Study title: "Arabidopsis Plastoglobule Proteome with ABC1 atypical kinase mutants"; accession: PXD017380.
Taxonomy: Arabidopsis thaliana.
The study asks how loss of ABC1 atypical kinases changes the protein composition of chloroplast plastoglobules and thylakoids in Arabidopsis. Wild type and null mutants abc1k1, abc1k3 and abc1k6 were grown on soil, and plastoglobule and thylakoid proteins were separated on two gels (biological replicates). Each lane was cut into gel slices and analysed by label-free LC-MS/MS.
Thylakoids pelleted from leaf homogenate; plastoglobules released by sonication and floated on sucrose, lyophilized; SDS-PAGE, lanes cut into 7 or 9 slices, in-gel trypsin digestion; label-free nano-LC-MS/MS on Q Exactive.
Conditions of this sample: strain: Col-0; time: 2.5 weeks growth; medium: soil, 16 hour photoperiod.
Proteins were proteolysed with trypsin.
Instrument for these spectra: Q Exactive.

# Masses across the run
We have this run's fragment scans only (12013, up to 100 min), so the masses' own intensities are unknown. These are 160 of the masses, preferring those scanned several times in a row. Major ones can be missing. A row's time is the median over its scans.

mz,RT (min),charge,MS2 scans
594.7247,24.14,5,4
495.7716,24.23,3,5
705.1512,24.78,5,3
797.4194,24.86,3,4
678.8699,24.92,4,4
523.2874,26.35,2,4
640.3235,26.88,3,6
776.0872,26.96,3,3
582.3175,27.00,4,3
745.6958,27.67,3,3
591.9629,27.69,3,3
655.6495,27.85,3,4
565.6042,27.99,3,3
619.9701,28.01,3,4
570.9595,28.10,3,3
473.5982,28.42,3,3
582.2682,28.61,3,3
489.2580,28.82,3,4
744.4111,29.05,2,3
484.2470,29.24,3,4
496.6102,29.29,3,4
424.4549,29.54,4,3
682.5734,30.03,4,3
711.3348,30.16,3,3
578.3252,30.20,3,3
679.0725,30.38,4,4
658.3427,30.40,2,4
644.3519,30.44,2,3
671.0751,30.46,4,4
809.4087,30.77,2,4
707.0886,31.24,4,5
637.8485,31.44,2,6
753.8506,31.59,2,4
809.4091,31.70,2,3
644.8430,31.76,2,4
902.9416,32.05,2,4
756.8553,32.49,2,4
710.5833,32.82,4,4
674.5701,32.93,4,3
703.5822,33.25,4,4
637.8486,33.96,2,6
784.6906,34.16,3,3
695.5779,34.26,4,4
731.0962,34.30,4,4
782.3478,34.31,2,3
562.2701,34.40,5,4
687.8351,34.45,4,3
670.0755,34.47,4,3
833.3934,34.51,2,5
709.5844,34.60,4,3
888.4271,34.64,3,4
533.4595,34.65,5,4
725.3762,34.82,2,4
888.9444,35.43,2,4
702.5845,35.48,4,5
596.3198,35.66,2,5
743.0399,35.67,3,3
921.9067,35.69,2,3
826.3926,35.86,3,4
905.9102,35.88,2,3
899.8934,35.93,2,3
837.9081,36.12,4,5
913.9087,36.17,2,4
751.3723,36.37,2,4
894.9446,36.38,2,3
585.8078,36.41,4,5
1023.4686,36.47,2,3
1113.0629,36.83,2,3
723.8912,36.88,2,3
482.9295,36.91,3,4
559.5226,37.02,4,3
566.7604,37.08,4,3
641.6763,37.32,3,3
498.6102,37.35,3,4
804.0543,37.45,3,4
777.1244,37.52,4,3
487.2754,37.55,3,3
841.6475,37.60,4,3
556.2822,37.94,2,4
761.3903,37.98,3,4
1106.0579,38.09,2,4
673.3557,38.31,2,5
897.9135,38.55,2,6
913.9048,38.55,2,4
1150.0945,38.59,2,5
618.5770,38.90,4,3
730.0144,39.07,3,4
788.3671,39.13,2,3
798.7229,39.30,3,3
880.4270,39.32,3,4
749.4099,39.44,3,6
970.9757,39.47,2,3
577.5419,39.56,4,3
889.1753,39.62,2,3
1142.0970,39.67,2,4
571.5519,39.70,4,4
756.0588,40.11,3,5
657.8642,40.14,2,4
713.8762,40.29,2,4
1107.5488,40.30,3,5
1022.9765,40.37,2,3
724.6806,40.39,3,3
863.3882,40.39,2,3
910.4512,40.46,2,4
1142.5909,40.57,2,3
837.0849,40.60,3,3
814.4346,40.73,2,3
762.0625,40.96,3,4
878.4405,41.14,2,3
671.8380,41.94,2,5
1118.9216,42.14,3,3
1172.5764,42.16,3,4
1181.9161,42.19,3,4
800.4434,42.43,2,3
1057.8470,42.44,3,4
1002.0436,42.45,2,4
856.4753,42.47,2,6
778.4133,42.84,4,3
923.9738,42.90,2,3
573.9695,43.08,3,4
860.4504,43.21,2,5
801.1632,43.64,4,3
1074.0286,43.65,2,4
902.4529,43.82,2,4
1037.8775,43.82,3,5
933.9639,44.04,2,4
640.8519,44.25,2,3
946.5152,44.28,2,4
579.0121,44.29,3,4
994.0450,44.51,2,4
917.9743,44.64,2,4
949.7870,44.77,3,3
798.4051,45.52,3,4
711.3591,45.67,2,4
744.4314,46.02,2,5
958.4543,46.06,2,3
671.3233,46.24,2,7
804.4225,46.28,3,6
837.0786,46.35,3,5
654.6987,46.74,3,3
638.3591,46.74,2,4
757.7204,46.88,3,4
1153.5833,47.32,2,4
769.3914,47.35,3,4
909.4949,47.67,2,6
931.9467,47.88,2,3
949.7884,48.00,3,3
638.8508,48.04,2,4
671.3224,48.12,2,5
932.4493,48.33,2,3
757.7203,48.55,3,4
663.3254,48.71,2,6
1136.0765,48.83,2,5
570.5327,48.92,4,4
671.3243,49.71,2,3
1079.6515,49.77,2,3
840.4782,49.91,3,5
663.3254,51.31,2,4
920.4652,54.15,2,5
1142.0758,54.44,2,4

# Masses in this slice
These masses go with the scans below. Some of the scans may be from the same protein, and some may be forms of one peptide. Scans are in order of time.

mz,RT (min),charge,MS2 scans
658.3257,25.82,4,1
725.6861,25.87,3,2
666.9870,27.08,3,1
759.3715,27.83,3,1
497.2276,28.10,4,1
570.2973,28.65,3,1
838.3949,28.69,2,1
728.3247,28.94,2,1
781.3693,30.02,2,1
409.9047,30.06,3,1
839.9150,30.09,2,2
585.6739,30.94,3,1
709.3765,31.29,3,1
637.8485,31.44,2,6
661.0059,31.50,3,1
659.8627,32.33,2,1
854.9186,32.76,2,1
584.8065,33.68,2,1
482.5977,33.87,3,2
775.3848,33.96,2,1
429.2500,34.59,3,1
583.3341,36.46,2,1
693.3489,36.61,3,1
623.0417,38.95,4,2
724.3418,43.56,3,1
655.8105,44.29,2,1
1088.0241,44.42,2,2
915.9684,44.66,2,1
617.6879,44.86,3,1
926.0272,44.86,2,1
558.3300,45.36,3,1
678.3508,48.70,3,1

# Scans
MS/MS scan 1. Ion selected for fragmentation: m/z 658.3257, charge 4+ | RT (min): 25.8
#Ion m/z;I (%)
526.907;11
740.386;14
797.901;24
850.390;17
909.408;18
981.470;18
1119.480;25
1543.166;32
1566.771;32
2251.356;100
Match: QRPVSQPDKQDLSDVSPM[Oxidation]QETTK
Estimated confidence: 0.60
Not ruled out: anything else, probability 0.40
Fragment annotation:
b13++	740.386
b14++	797.901
y7+	850.390

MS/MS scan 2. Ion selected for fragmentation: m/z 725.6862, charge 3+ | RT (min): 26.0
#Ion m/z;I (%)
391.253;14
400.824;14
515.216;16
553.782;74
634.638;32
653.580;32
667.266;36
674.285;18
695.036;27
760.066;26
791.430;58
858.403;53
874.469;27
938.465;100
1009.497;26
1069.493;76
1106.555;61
Match: IAQGSQSADPNPAM[Oxidation]ASQTASVK
Estimated confidence: 0.60
Not ruled out: anything else, probability 0.40
Fragment annotation:
y11++	553.782
y8+	791.430
b9+	858.403
y9-CH4SO+	874.469
y9+	938.465
y10+	1009.497
b11+	1069.493
y11+	1106.555

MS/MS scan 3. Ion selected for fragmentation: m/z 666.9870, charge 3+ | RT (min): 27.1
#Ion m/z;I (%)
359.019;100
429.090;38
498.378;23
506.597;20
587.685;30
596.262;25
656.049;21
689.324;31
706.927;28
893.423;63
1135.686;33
Match: RGHGHFQASAGFGFEEHK
Estimated confidence: 0.30
Not ruled out: anything else, probability 0.70
Fragment annotation:
y5+	689.324
y7+	893.423

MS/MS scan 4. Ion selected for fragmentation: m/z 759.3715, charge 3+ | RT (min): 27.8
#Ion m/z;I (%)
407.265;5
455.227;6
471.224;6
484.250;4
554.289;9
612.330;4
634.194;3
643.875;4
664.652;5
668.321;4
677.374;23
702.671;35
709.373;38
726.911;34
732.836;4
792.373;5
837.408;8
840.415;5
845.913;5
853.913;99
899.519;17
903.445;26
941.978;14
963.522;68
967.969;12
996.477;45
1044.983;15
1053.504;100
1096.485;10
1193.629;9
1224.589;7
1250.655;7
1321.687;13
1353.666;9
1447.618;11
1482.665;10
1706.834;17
Match: AVNGEVPKEEKEEEDGEFIK
Estimated confidence: 0.90
Not ruled out: none close
Fragment annotation:
y3+	407.265
b5+	471.224
y17+++	664.652
y18+++	702.671
y12-NH3++	732.836
y7+	837.408
y14++	853.913
y15++	903.445
y16++	967.969
y17++	996.477
y18-NH3++	1044.983
b10+	1053.504
y14+	1706.834

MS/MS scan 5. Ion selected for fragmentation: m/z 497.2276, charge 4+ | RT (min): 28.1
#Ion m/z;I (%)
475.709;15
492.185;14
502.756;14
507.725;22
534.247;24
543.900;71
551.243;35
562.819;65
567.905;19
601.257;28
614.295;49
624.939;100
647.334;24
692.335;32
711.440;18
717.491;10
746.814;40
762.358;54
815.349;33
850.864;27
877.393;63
Match: IATAHDFESHDDITEER
Estimated confidence: 0.99
Not ruled out: none close
Fragment annotation:
y8++	507.725
y4+	534.247
y13+++	543.900
y9++	551.243
y15+++	601.257
y16+++	624.939
y5+	647.334
y12++	746.814
y6+	762.358
y13++	815.349
y14++	850.864
y7+	877.393

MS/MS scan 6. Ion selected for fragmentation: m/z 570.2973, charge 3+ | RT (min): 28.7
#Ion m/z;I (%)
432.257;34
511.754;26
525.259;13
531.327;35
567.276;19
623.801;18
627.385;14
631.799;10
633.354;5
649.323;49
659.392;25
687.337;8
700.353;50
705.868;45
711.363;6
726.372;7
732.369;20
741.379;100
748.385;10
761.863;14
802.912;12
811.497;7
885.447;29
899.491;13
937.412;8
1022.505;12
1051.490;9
Match: NLALFQHHDGVTGTAK
Estimated confidence: 0.99
Not ruled out: none close
Fragment annotation:
y10++	511.754
b10++	567.276
y7+	633.354
y12++	649.323
b13-NH3++	687.337
y13++	705.868
y14-H2O++	732.369
y14++	741.379
y8+	748.385
y9+	885.447
y10+	1022.505

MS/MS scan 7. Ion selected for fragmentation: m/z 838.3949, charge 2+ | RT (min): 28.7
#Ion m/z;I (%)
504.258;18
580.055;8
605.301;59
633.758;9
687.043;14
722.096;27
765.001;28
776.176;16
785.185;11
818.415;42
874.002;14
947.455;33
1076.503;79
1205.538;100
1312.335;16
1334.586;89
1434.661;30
Match: LEVEEEENVTQSNR
Estimated confidence: 0.99
Not ruled out: none close
Fragment annotation:
y4+	504.258
y5+	605.301
y7+	818.415
y8+	947.455
y9+	1076.503
y10+	1205.538
y11+	1334.586

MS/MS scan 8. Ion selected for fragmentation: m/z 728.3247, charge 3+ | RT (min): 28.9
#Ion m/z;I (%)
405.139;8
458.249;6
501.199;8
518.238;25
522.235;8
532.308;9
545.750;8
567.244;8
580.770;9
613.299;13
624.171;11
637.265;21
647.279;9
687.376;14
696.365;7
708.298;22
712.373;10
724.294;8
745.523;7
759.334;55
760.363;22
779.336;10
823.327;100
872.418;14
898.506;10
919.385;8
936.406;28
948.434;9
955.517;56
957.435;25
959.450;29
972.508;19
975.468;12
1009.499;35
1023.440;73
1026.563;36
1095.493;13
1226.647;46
Match: IQEM[Oxidation]LESQNASIDADM[Oxidation]NNK
Estimated confidence: 0.90
Not ruled out: none close
Fragment annotation:
b4-NH3+	501.199
y4+	522.235
b5-H2O+	613.299
y5+	637.265
y6+	708.298
b6+	760.363
y7+	823.327
y8-NH3+	919.385
y8+	936.406
b8-H2O+	957.435
y9-CH4SO+	959.450
y9+	1023.440

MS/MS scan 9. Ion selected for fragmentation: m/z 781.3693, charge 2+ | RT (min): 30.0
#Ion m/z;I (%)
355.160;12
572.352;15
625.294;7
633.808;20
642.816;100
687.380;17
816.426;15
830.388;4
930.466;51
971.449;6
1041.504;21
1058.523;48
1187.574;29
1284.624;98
Match: YNPEQNEDNVLAR
Estimated confidence: 0.99
Not ruled out: none close
Fragment annotation:
internal PEQ	355.160
y5+	572.352
y11-H2O++	633.808
y11++	642.816
y6+	687.380
y7+	816.426
y8+	930.466
y9-NH3+	1041.504
y9+	1058.523
y10+	1187.574
y11+	1284.624

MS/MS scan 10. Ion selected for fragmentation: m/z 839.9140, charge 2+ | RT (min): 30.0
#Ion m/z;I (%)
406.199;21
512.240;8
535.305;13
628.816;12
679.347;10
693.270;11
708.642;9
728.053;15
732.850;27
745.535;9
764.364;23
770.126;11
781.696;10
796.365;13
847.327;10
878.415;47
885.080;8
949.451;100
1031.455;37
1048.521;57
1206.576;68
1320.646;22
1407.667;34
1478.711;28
Match: TVASNGTVANGGDNVFR
Estimated confidence: 0.99
Not ruled out: none close
Fragment annotation:
b6-H2O+	512.240
y4+	535.305
y7+	764.364
y8+	878.415
y9+	949.451
y10+	1048.521
y12+	1206.576
y13+	1320.646
y14+	1407.667
y15+	1478.711

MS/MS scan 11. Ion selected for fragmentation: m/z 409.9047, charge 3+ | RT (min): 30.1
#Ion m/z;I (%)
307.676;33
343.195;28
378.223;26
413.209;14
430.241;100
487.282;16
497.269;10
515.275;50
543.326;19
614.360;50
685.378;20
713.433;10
Match: unidentified

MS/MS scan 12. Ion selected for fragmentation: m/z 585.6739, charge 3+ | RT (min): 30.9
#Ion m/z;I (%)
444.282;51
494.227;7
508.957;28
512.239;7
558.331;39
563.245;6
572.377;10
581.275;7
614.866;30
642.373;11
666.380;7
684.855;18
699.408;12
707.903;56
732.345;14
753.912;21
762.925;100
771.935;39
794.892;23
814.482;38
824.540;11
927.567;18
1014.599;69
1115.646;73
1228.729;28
Match: VIQGELTSLNQKPSLK
Estimated confidence: 0.99
Not ruled out: none close
Fragment annotation:
y4+	444.282
y10++	558.331
y5+	572.377
y11++	614.866
y13++	707.903
y14-H2O++	762.925
y14++	771.935
y7+	814.482
y8+	927.567
y9+	1014.599
y10+	1115.646
y11+	1228.729

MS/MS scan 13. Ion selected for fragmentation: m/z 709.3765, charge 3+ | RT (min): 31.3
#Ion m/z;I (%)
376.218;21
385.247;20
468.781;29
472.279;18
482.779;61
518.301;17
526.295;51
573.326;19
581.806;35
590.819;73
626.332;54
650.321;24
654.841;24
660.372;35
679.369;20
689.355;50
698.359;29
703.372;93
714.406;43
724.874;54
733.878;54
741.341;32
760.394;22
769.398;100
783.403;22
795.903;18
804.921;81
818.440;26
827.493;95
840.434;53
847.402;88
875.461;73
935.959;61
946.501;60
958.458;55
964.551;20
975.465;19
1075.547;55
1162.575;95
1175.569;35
Match: LK[Methyl]SLEELHSEAGSAAAAATQK
Estimated confidence: 0.65
Not ruled out: LKSLEE[Methyl]LHSEAGSAAAAATQK, probability 0.10; LKSLE[Methyl]ELHSEAGSAAAAATQK, probability 0.10
The peaks do not settle the modification site.
Fragment annotation, assuming the first:
y3+	376.218
internal K[Methyl]SLE	472.279
b8++	482.779
y5+	518.301
b9++	526.295
b10-H2O++	581.806
b10++	590.819
b11++	626.332
y14++	650.321
b12++	654.841
y7+	660.372
b13-H2O++	689.355
b13++	698.359
p-H2O+++	703.372
b6+	714.406
b14-H2O++	724.874
b14++	733.878
b15-H2O++	760.394
b15++	769.398
b16-H2O++	795.903
b16++	804.921
y9+	818.440
b7+	827.493
b17++	840.434
y10+	875.461
y19++	935.959
y11+	946.501
b8+	964.551
y12+	1075.547
y13+	1162.575

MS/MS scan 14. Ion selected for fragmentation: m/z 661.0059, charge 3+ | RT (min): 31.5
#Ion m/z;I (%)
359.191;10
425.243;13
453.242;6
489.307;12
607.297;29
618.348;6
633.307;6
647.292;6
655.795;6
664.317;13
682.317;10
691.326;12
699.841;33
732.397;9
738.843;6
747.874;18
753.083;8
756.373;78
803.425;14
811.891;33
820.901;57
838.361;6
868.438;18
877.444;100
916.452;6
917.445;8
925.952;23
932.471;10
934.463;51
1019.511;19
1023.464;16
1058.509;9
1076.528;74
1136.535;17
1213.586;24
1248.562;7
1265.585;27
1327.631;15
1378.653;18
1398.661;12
Match: LNLELANHGSEANELQTK
Estimated confidence: 0.99
Not ruled out: none close
Fragment annotation:
y3-NH3+	359.191
b8++	453.242
y4+	489.307
y11++	607.297
y5+	618.348
y12++	664.317
y13-NH3++	691.326
y13++	699.841
y6+	732.397
y14-NH3++	747.874
y14++	756.373
y7+	803.425
y15-H2O++	811.891
y15++	820.901
y16-H2O++	868.438
y16++	877.444
y17-NH3++	925.952
y8+	932.471
y17++	934.463
y9+	1019.511
y10-H2O+	1058.509
y10+	1076.528
y11+	1213.586
y12+	1327.631
y13+	1398.661

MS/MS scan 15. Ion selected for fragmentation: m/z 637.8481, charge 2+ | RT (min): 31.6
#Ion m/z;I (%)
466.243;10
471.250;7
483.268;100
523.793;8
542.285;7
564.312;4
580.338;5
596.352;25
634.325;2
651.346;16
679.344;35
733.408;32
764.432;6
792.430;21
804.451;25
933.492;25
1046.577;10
Match: DLLEAHIPPGGR
Estimated confidence: 0.99
Not ruled out: none close
Fragment annotation:
y5-NH3+	466.243
b4+	471.250
y5+	483.268
y10++	523.793
b5+	542.285
y11++	580.338
y6+	596.352
a6+	651.346
b6+	679.344
y7+	733.408
a7+	764.432
b7+	792.430
y8+	804.451
y9+	933.492
y10+	1046.577

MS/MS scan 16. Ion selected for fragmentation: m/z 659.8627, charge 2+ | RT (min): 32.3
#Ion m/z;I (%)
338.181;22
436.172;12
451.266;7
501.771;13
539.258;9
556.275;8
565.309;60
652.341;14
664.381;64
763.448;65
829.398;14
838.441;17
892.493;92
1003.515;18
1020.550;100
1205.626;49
Match: IGQQEVVNIYR
Estimated confidence: 0.99
Not ruled out: none close
Fragment annotation:
y2+	338.181
y3+	451.266
y8-H2O++	501.771
b5+	556.275
y4+	565.309
y5+	664.381
y6+	763.448
y7+	892.493
y8-NH3+	1003.515
y8+	1020.550
y10+	1205.626

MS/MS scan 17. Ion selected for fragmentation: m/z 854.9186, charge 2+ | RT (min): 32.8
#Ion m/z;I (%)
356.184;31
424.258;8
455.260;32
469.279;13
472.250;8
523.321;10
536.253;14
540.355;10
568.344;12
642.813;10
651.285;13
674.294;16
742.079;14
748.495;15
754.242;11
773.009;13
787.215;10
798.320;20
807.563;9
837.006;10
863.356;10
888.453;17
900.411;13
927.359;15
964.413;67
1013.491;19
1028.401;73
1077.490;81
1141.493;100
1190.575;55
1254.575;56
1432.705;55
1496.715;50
Match: VLNQLLTEM[Oxidation]DGM[Oxidation]NAK
Estimated confidence: 0.99
Not ruled out: none close
Fragment annotation:
b4+	455.260
internal LNQL	469.279
y5-CH4SO+	472.250
y5+	536.253
a5+	540.355
b5+	568.344
y6+	651.285
y7+	798.320
y8-CH4SO+	863.356
y8+	927.359
y9-CH4SO+	964.413
y9+	1028.401
y10-CH4SO+	1077.490
y10+	1141.493
y11-CH4SO+	1190.575
y11+	1254.575

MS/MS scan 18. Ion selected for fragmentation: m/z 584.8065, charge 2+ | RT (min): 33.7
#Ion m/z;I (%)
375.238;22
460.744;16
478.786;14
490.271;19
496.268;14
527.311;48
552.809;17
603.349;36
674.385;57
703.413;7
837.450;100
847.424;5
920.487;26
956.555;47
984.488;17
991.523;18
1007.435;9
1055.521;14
Match: IAM[Oxidation]YAIDSLR
Estimated confidence: 0.99
Not ruled out: none close
Fragment annotation:
y3+	375.238
y4+	490.271
p-CH4SO++	552.809
y5+	603.349
y6+	674.385
y7+	837.450
y8-CH4SO+	920.487
y8+	984.488
y9-CH4SO+	991.523
y9+	1055.521

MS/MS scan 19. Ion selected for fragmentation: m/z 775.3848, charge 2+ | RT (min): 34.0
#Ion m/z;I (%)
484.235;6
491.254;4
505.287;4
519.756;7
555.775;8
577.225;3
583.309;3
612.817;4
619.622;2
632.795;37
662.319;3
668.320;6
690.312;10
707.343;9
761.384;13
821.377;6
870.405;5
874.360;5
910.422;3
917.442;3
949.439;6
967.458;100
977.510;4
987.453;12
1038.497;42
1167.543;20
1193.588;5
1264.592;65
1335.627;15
Match: ITAPEAPYSDNIMK
Estimated confidence: 0.99
Not ruled out: none close
Fragment annotation:
y8++	484.235
y4+	505.287
y9++	519.756
internal PYSDN	577.225
b6+	583.309
y11++	632.795
y12++	668.320
y6-NH3+	690.312
y6+	707.343
y7+	870.405
y8-H2O+	949.439
y8+	967.458
y9+	1038.497
y10+	1167.543
y11+	1264.592
y12+	1335.627

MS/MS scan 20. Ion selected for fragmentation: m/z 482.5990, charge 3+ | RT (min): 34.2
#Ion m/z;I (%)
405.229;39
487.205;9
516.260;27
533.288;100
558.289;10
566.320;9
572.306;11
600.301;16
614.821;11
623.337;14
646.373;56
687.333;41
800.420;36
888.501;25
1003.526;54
Match: TVNKDELLQMVR
Estimated confidence: 0.99
Not ruled out: none close
Fragment annotation:
y3+	405.229
y4-NH3+	516.260
y4+	533.288
b5+	558.289
y9++	566.320
y10-NH3++	614.821
y10++	623.337
y5+	646.373
b6+	687.333
b7+	800.420
y7+	888.501
y8+	1003.526

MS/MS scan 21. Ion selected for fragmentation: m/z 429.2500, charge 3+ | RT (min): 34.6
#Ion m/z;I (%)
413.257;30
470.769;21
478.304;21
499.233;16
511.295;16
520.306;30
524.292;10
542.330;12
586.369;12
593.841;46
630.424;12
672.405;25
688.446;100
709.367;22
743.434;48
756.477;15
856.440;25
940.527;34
Match: VFVDHPIFLAK
Estimated confidence: 0.99
Not ruled out: none close
Fragment annotation:
y7++	413.257
y8++	470.769
y4+	478.304
internal FVDH	499.233
y9-H2O++	511.295
y9++	520.306
y10++	593.841
y6+	688.446
y8+	940.527

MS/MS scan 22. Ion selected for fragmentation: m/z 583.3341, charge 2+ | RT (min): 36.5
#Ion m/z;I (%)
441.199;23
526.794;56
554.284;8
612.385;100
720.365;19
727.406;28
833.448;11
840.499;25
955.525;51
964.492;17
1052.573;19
Match: LPDIDPVLQR
Estimated confidence: 0.99
Not ruled out: none close
Fragment annotation:
internal PDID	441.199
y9++	526.794
b5+	554.284
y5+	612.385
y6+	727.406
y7+	840.499
y8+	955.525
y9+	1052.573

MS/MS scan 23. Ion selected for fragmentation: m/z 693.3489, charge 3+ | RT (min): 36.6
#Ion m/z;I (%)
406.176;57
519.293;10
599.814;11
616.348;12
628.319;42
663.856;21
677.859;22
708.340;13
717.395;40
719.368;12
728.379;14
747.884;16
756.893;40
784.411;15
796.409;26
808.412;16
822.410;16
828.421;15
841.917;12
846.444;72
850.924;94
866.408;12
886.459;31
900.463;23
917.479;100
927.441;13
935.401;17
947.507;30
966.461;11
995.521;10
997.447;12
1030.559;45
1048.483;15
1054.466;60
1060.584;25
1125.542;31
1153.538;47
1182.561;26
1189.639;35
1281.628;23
Match: SLQSSSESELLAETNNQLK
Estimated confidence: 0.90
Not ruled out: none close
Fragment annotation:
y5+	616.348
y6+	717.395
y7-H2O+	828.421
y7+	846.444
y8-NH3+	900.463
y8+	917.479
b9+	935.401
y9+	1030.559
b10+	1048.483

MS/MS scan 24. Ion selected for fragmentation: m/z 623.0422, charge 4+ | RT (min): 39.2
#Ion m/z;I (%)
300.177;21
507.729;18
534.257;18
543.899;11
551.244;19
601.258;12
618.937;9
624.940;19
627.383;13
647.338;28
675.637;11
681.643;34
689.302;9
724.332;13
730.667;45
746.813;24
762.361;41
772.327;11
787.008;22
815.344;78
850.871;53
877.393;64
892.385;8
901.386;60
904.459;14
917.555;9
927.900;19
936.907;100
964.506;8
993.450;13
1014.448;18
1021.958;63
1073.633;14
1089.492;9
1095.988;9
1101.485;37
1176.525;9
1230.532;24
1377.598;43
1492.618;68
Against scan 5, this peptide measures about 503.26 Da heavier. Recurring here: that scan's y8++, y9++, y12++, y13++, y13+++, y14++, y15+++ and y16+++.
Match: IWFGIATAHDFESHDDITEER
Estimated confidence: 0.99
Not ruled out: none close
Fragment annotation:
y8++	507.729
y4+	534.257
y13+++	543.899
y9++	551.244
y15+++	601.258
y16+++	624.940
y5+	647.338
y18+++	681.643
y11++	689.302
y19+++	730.667
y12++	746.813
y6+	762.361
y13++	815.344
y14++	850.871
y7+	877.393
y15-H2O++	892.385
y15++	901.386
y16-H2O++	927.900
y16++	936.907
y17++	993.450
y8+	1014.448
y18++	1021.958
y9+	1101.485
y10+	1230.532
y11+	1377.598
y12+	1492.618

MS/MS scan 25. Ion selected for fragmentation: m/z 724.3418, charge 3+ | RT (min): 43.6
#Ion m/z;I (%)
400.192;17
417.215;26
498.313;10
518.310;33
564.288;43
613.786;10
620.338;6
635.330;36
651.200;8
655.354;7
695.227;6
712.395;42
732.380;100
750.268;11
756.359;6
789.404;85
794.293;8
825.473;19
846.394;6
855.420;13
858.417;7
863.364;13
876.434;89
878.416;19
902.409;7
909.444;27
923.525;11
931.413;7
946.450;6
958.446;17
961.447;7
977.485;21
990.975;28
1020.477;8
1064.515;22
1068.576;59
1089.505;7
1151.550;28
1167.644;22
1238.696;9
Match: TSYGFDVLLSSTSGPAFNAGR and an aluminium ion in place of three protons (+23.958 Da), position not fixed by the fragments
Estimated confidence: 0.90
Not ruled out: none close
Fragment annotation:
y4-NH3+	400.192
y4+	417.215
y5+	564.288
y6+	635.330
b6+	695.227
y7+	732.380
y8+	789.404
b7+	794.293
y9-H2O+	858.417
y9+	876.434
y10+	977.485
b9+	1020.477
y11+	1064.515
y12+	1151.550

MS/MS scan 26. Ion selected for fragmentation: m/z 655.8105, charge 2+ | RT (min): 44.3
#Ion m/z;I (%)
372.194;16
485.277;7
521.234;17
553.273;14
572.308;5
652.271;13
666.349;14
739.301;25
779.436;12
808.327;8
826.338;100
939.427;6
Match: [Gln->pyro-Glu]-QFLISSMSGDSR
Estimated confidence: 0.90
Not ruled out: none close
Fragment annotation:
b3+	372.194
b4+	485.277
y5+	521.234
b5+	572.308
y6+	652.271
y7+	739.301
y8-H2O+	808.327
y8+	826.338
y9+	939.427

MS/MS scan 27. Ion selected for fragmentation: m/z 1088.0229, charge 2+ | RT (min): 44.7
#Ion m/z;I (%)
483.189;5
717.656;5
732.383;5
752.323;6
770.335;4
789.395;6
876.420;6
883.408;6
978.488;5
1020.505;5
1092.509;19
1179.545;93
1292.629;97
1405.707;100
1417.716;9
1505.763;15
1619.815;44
Match: TSYGFDVLLSS[Formyl]TSGPAFNAGR
Estimated confidence: 0.20
Not ruled out: TSYGFDVLLSST[Formyl]SGPAFNAGR, probability 0.10; TSYGFDVLLSSTS[Formyl]GPAFNAGR, probability 0.05; anything else, probability 0.65
The peaks do not settle the modification site.
Fragment annotation, assuming the first:
internal YGFD	483.189
y7+	732.383
b7-H2O+	752.323
b7+	770.335
y8+	789.395
y9+	876.420
b8+	883.408
b9-H2O+	978.488
y11+	1092.509
y12+	1179.545
y13+	1292.629
y14+	1405.707
y16+	1619.815

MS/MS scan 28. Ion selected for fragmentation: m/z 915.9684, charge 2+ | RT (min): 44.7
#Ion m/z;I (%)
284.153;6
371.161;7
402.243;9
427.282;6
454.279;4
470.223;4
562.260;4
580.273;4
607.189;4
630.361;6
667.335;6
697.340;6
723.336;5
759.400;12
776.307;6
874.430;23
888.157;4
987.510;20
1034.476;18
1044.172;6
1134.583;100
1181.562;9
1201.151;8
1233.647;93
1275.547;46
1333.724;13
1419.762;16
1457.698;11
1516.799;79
Match: ENAPSVVFIDELDAVGR
Estimated confidence: 0.99
Not ruled out: none close
Fragment annotation:
y4+	402.243
b6-H2O+	580.273
y6+	630.361
b7+	697.340
y7+	759.400
y8+	874.430
y9+	987.510
y10+	1134.583
y11+	1233.647
y13+	1419.762
y14+	1516.799

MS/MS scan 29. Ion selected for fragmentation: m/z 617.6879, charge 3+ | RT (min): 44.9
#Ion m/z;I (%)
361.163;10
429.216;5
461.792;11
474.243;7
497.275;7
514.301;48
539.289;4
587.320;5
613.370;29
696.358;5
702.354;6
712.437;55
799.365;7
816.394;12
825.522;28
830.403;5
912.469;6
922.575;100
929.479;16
Match: VNM[Oxidation]ILDNLPLVVPIER
Estimated confidence: 0.99
Not ruled out: none close
Fragment annotation:
y8++	461.792
b4+	474.243
y4-NH3+	497.275
y4+	514.301
b5+	587.320
y5+	613.370
b6+	702.354
y6+	712.437
b7-NH3+	799.365
b7+	816.394
y7+	825.522
y8+	922.575
b8+	929.479

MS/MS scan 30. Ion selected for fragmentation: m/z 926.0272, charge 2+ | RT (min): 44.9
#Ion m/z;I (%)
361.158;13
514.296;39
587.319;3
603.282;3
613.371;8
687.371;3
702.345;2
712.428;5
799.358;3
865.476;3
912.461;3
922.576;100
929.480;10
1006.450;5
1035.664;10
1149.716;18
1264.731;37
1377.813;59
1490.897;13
The same neutral mass as scan 29, at another charge and at about the same time. Shared peaks include that scan's b5+, b6+, b8+, y4+, y5+, y6+ and y8+.
Match: VNM[Oxidation]ILDNLPLVVPIER
Estimated confidence: 0.99
Not ruled out: none close
Fragment annotation:
b3+	361.158
y4+	514.296
b5+	587.319
y5+	613.371
b6+	702.345
y6+	712.428
b7-NH3+	799.358
b8-CH4SO+	865.476
b8-NH3+	912.461
y8+	922.576
b8+	929.480
y9+	1035.664
y10+	1149.716
y11+	1264.731
y12+	1377.813
y13+	1490.897

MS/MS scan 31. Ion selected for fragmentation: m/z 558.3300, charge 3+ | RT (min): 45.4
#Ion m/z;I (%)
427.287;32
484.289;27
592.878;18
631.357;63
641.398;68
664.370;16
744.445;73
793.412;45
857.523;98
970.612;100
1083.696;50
Match: EYVPTIILIFHSIK
Estimated confidence: 0.99
Not ruled out: none close
Fragment annotation:
y4+	484.289
y10++	592.878
y5+	631.357
y11++	641.398
y6+	744.445
y7+	857.523
y8+	970.612
y9+	1083.696

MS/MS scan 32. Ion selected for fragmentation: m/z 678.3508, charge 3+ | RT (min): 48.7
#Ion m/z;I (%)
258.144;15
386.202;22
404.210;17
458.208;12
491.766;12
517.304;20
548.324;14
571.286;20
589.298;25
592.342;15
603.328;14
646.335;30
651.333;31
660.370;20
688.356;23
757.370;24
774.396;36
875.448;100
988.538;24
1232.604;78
Match: VSSTEALIDELTQELEQK
Estimated confidence: 0.90
Not ruled out: none close
Fragment annotation:
y2-NH3+	258.144
y3-H2O+	386.202
y3+	404.210
y4+	517.304
y5+	646.335
b7+	688.356
y6-NH3+	757.370
y6+	774.396
y7+	875.448
y8+	988.538
y10+	1232.604

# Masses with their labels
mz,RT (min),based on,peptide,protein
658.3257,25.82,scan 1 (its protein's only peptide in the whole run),QRPVSQPDKQDLSDVSPM[Oxidation]QETTK (uncertain),"HAC1, if the peptide is right (rests on one peptide)"
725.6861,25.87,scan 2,IAQGSQSADPNPAM[Oxidation]ASQTASVK (uncertain),"BIG5, if the peptide is right"
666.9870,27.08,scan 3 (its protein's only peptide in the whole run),RGHGHFQASAGFGFEEHK (only a guess),"Glycine-rich protein (A0A178WDW2), if the peptide is right (rests on one peptide)"
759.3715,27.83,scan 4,AVNGEVPKEEKEEEDGEFIK,PICC
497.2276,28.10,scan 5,IATAHDFESHDDITEER,psaB
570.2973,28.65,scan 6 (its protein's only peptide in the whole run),NLALFQHHDGVTGTAK,GMII (rests on one peptide)
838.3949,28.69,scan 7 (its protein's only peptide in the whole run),LEVEEEENVTQSNR,PMI1 (rests on one peptide)
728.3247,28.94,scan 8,IQEM[Oxidation]LESQNASIDADM[Oxidation]NNK,CHR11
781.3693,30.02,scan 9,YNPEQNEDNVLAR,psaB
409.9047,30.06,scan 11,unassigned,-
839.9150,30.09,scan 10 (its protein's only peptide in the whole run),TVASNGTVANGGDNVFR,F15H11.2 (rests on one peptide)
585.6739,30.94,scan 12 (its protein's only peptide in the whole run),VIQGELTSLNQKPSLK,RING-type E3 ubiquitin transferase (F4IEK8) (rests on one peptide)
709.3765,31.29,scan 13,LK[Methyl]SLEELHSEAGSAAAAATQK (site uncertain),PICC
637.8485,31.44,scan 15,DLLEAHIPPGGR,psaB
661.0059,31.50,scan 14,LNLELANHGSEANELQTK,PICC
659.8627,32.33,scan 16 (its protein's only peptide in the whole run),IGQQEVVNIYR,CHR5 (rests on one peptide)
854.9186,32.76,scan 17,VLNQLLTEM[Oxidation]DGM[Oxidation]NAK,CDC48A (or a close relative)
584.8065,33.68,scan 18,IAM[Oxidation]YAIDSLR,BIG5
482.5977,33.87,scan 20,TVNKDELLQMVR,CHR11 (or a close relative)
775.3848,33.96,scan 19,ITAPEAPYSDNIMK,PDS5A
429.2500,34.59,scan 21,VFVDHPIFLAK,GBSS1
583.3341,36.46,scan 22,LPDIDPVLQR,ISE2
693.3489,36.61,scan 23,SLQSSSESELLAETNNQLK,PICC
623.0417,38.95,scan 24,IWFGIATAHDFESHDDITEER,psaB
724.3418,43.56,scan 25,TSYGFDVLLSSTSGPAFNAGR with an aluminium ion in place of three protons (+23.958 Da) (unlocalised),psaB
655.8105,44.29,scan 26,[Gln->pyro-Glu]-QFLISSMSGDSR,PDS5A
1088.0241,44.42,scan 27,TSYGFDVLLSS[Formyl]TSGPAFNAGR (only a guess),"psaB, if the peptide is right"
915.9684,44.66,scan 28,ENAPSVVFIDELDAVGR,FTSHI2
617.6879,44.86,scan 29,VNM[Oxidation]ILDNLPLVVPIER,chorismate mutase (A0A7G2FDR8) (or a close relative)
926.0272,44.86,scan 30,VNM[Oxidation]ILDNLPLVVPIER,chorismate mutase (A0A7G2FDR8) (or a close relative)
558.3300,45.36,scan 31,EYVPTIILIFHSIK,PDS5A
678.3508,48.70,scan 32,VSSTEALIDELTQELEQK,PICC

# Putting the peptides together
- Scans 4, 13, 14, 23 and 32: 5 peptides of Early endosome antigen (PICC, F4ISU2). These scans cover residues 31-50, 308-325, 454-474, 885-903 and 1014-1031 of its 1333 residues.
- Scans 5, 9, 15, 24 and 25: 5 peptides of Photosystem I P700 chlorophyll a apoprotein A2 (psaB, P56767). These scans cover residues 21-41, 303-314, 398-410 and 470-490 of its 734 residues. Scan 27 may belong here too.
- Scans 8 and 20: 2 peptides of ISWI chromatin-remodeling complex ATPase CHR11 (CHR11, Q8RWY3). These scans cover residues 95-113 and 649-660 of its 1056 residues. 1 of the peptides could also come from a close relative.
- Scans 19, 26 and 31: 3 peptides of Sister chromatid cohesion protein PDS5 homolog A (PDS5A, B6EUB3). These scans cover residues 86-99, 229-240 and 1022-1035 of its 1605 residues.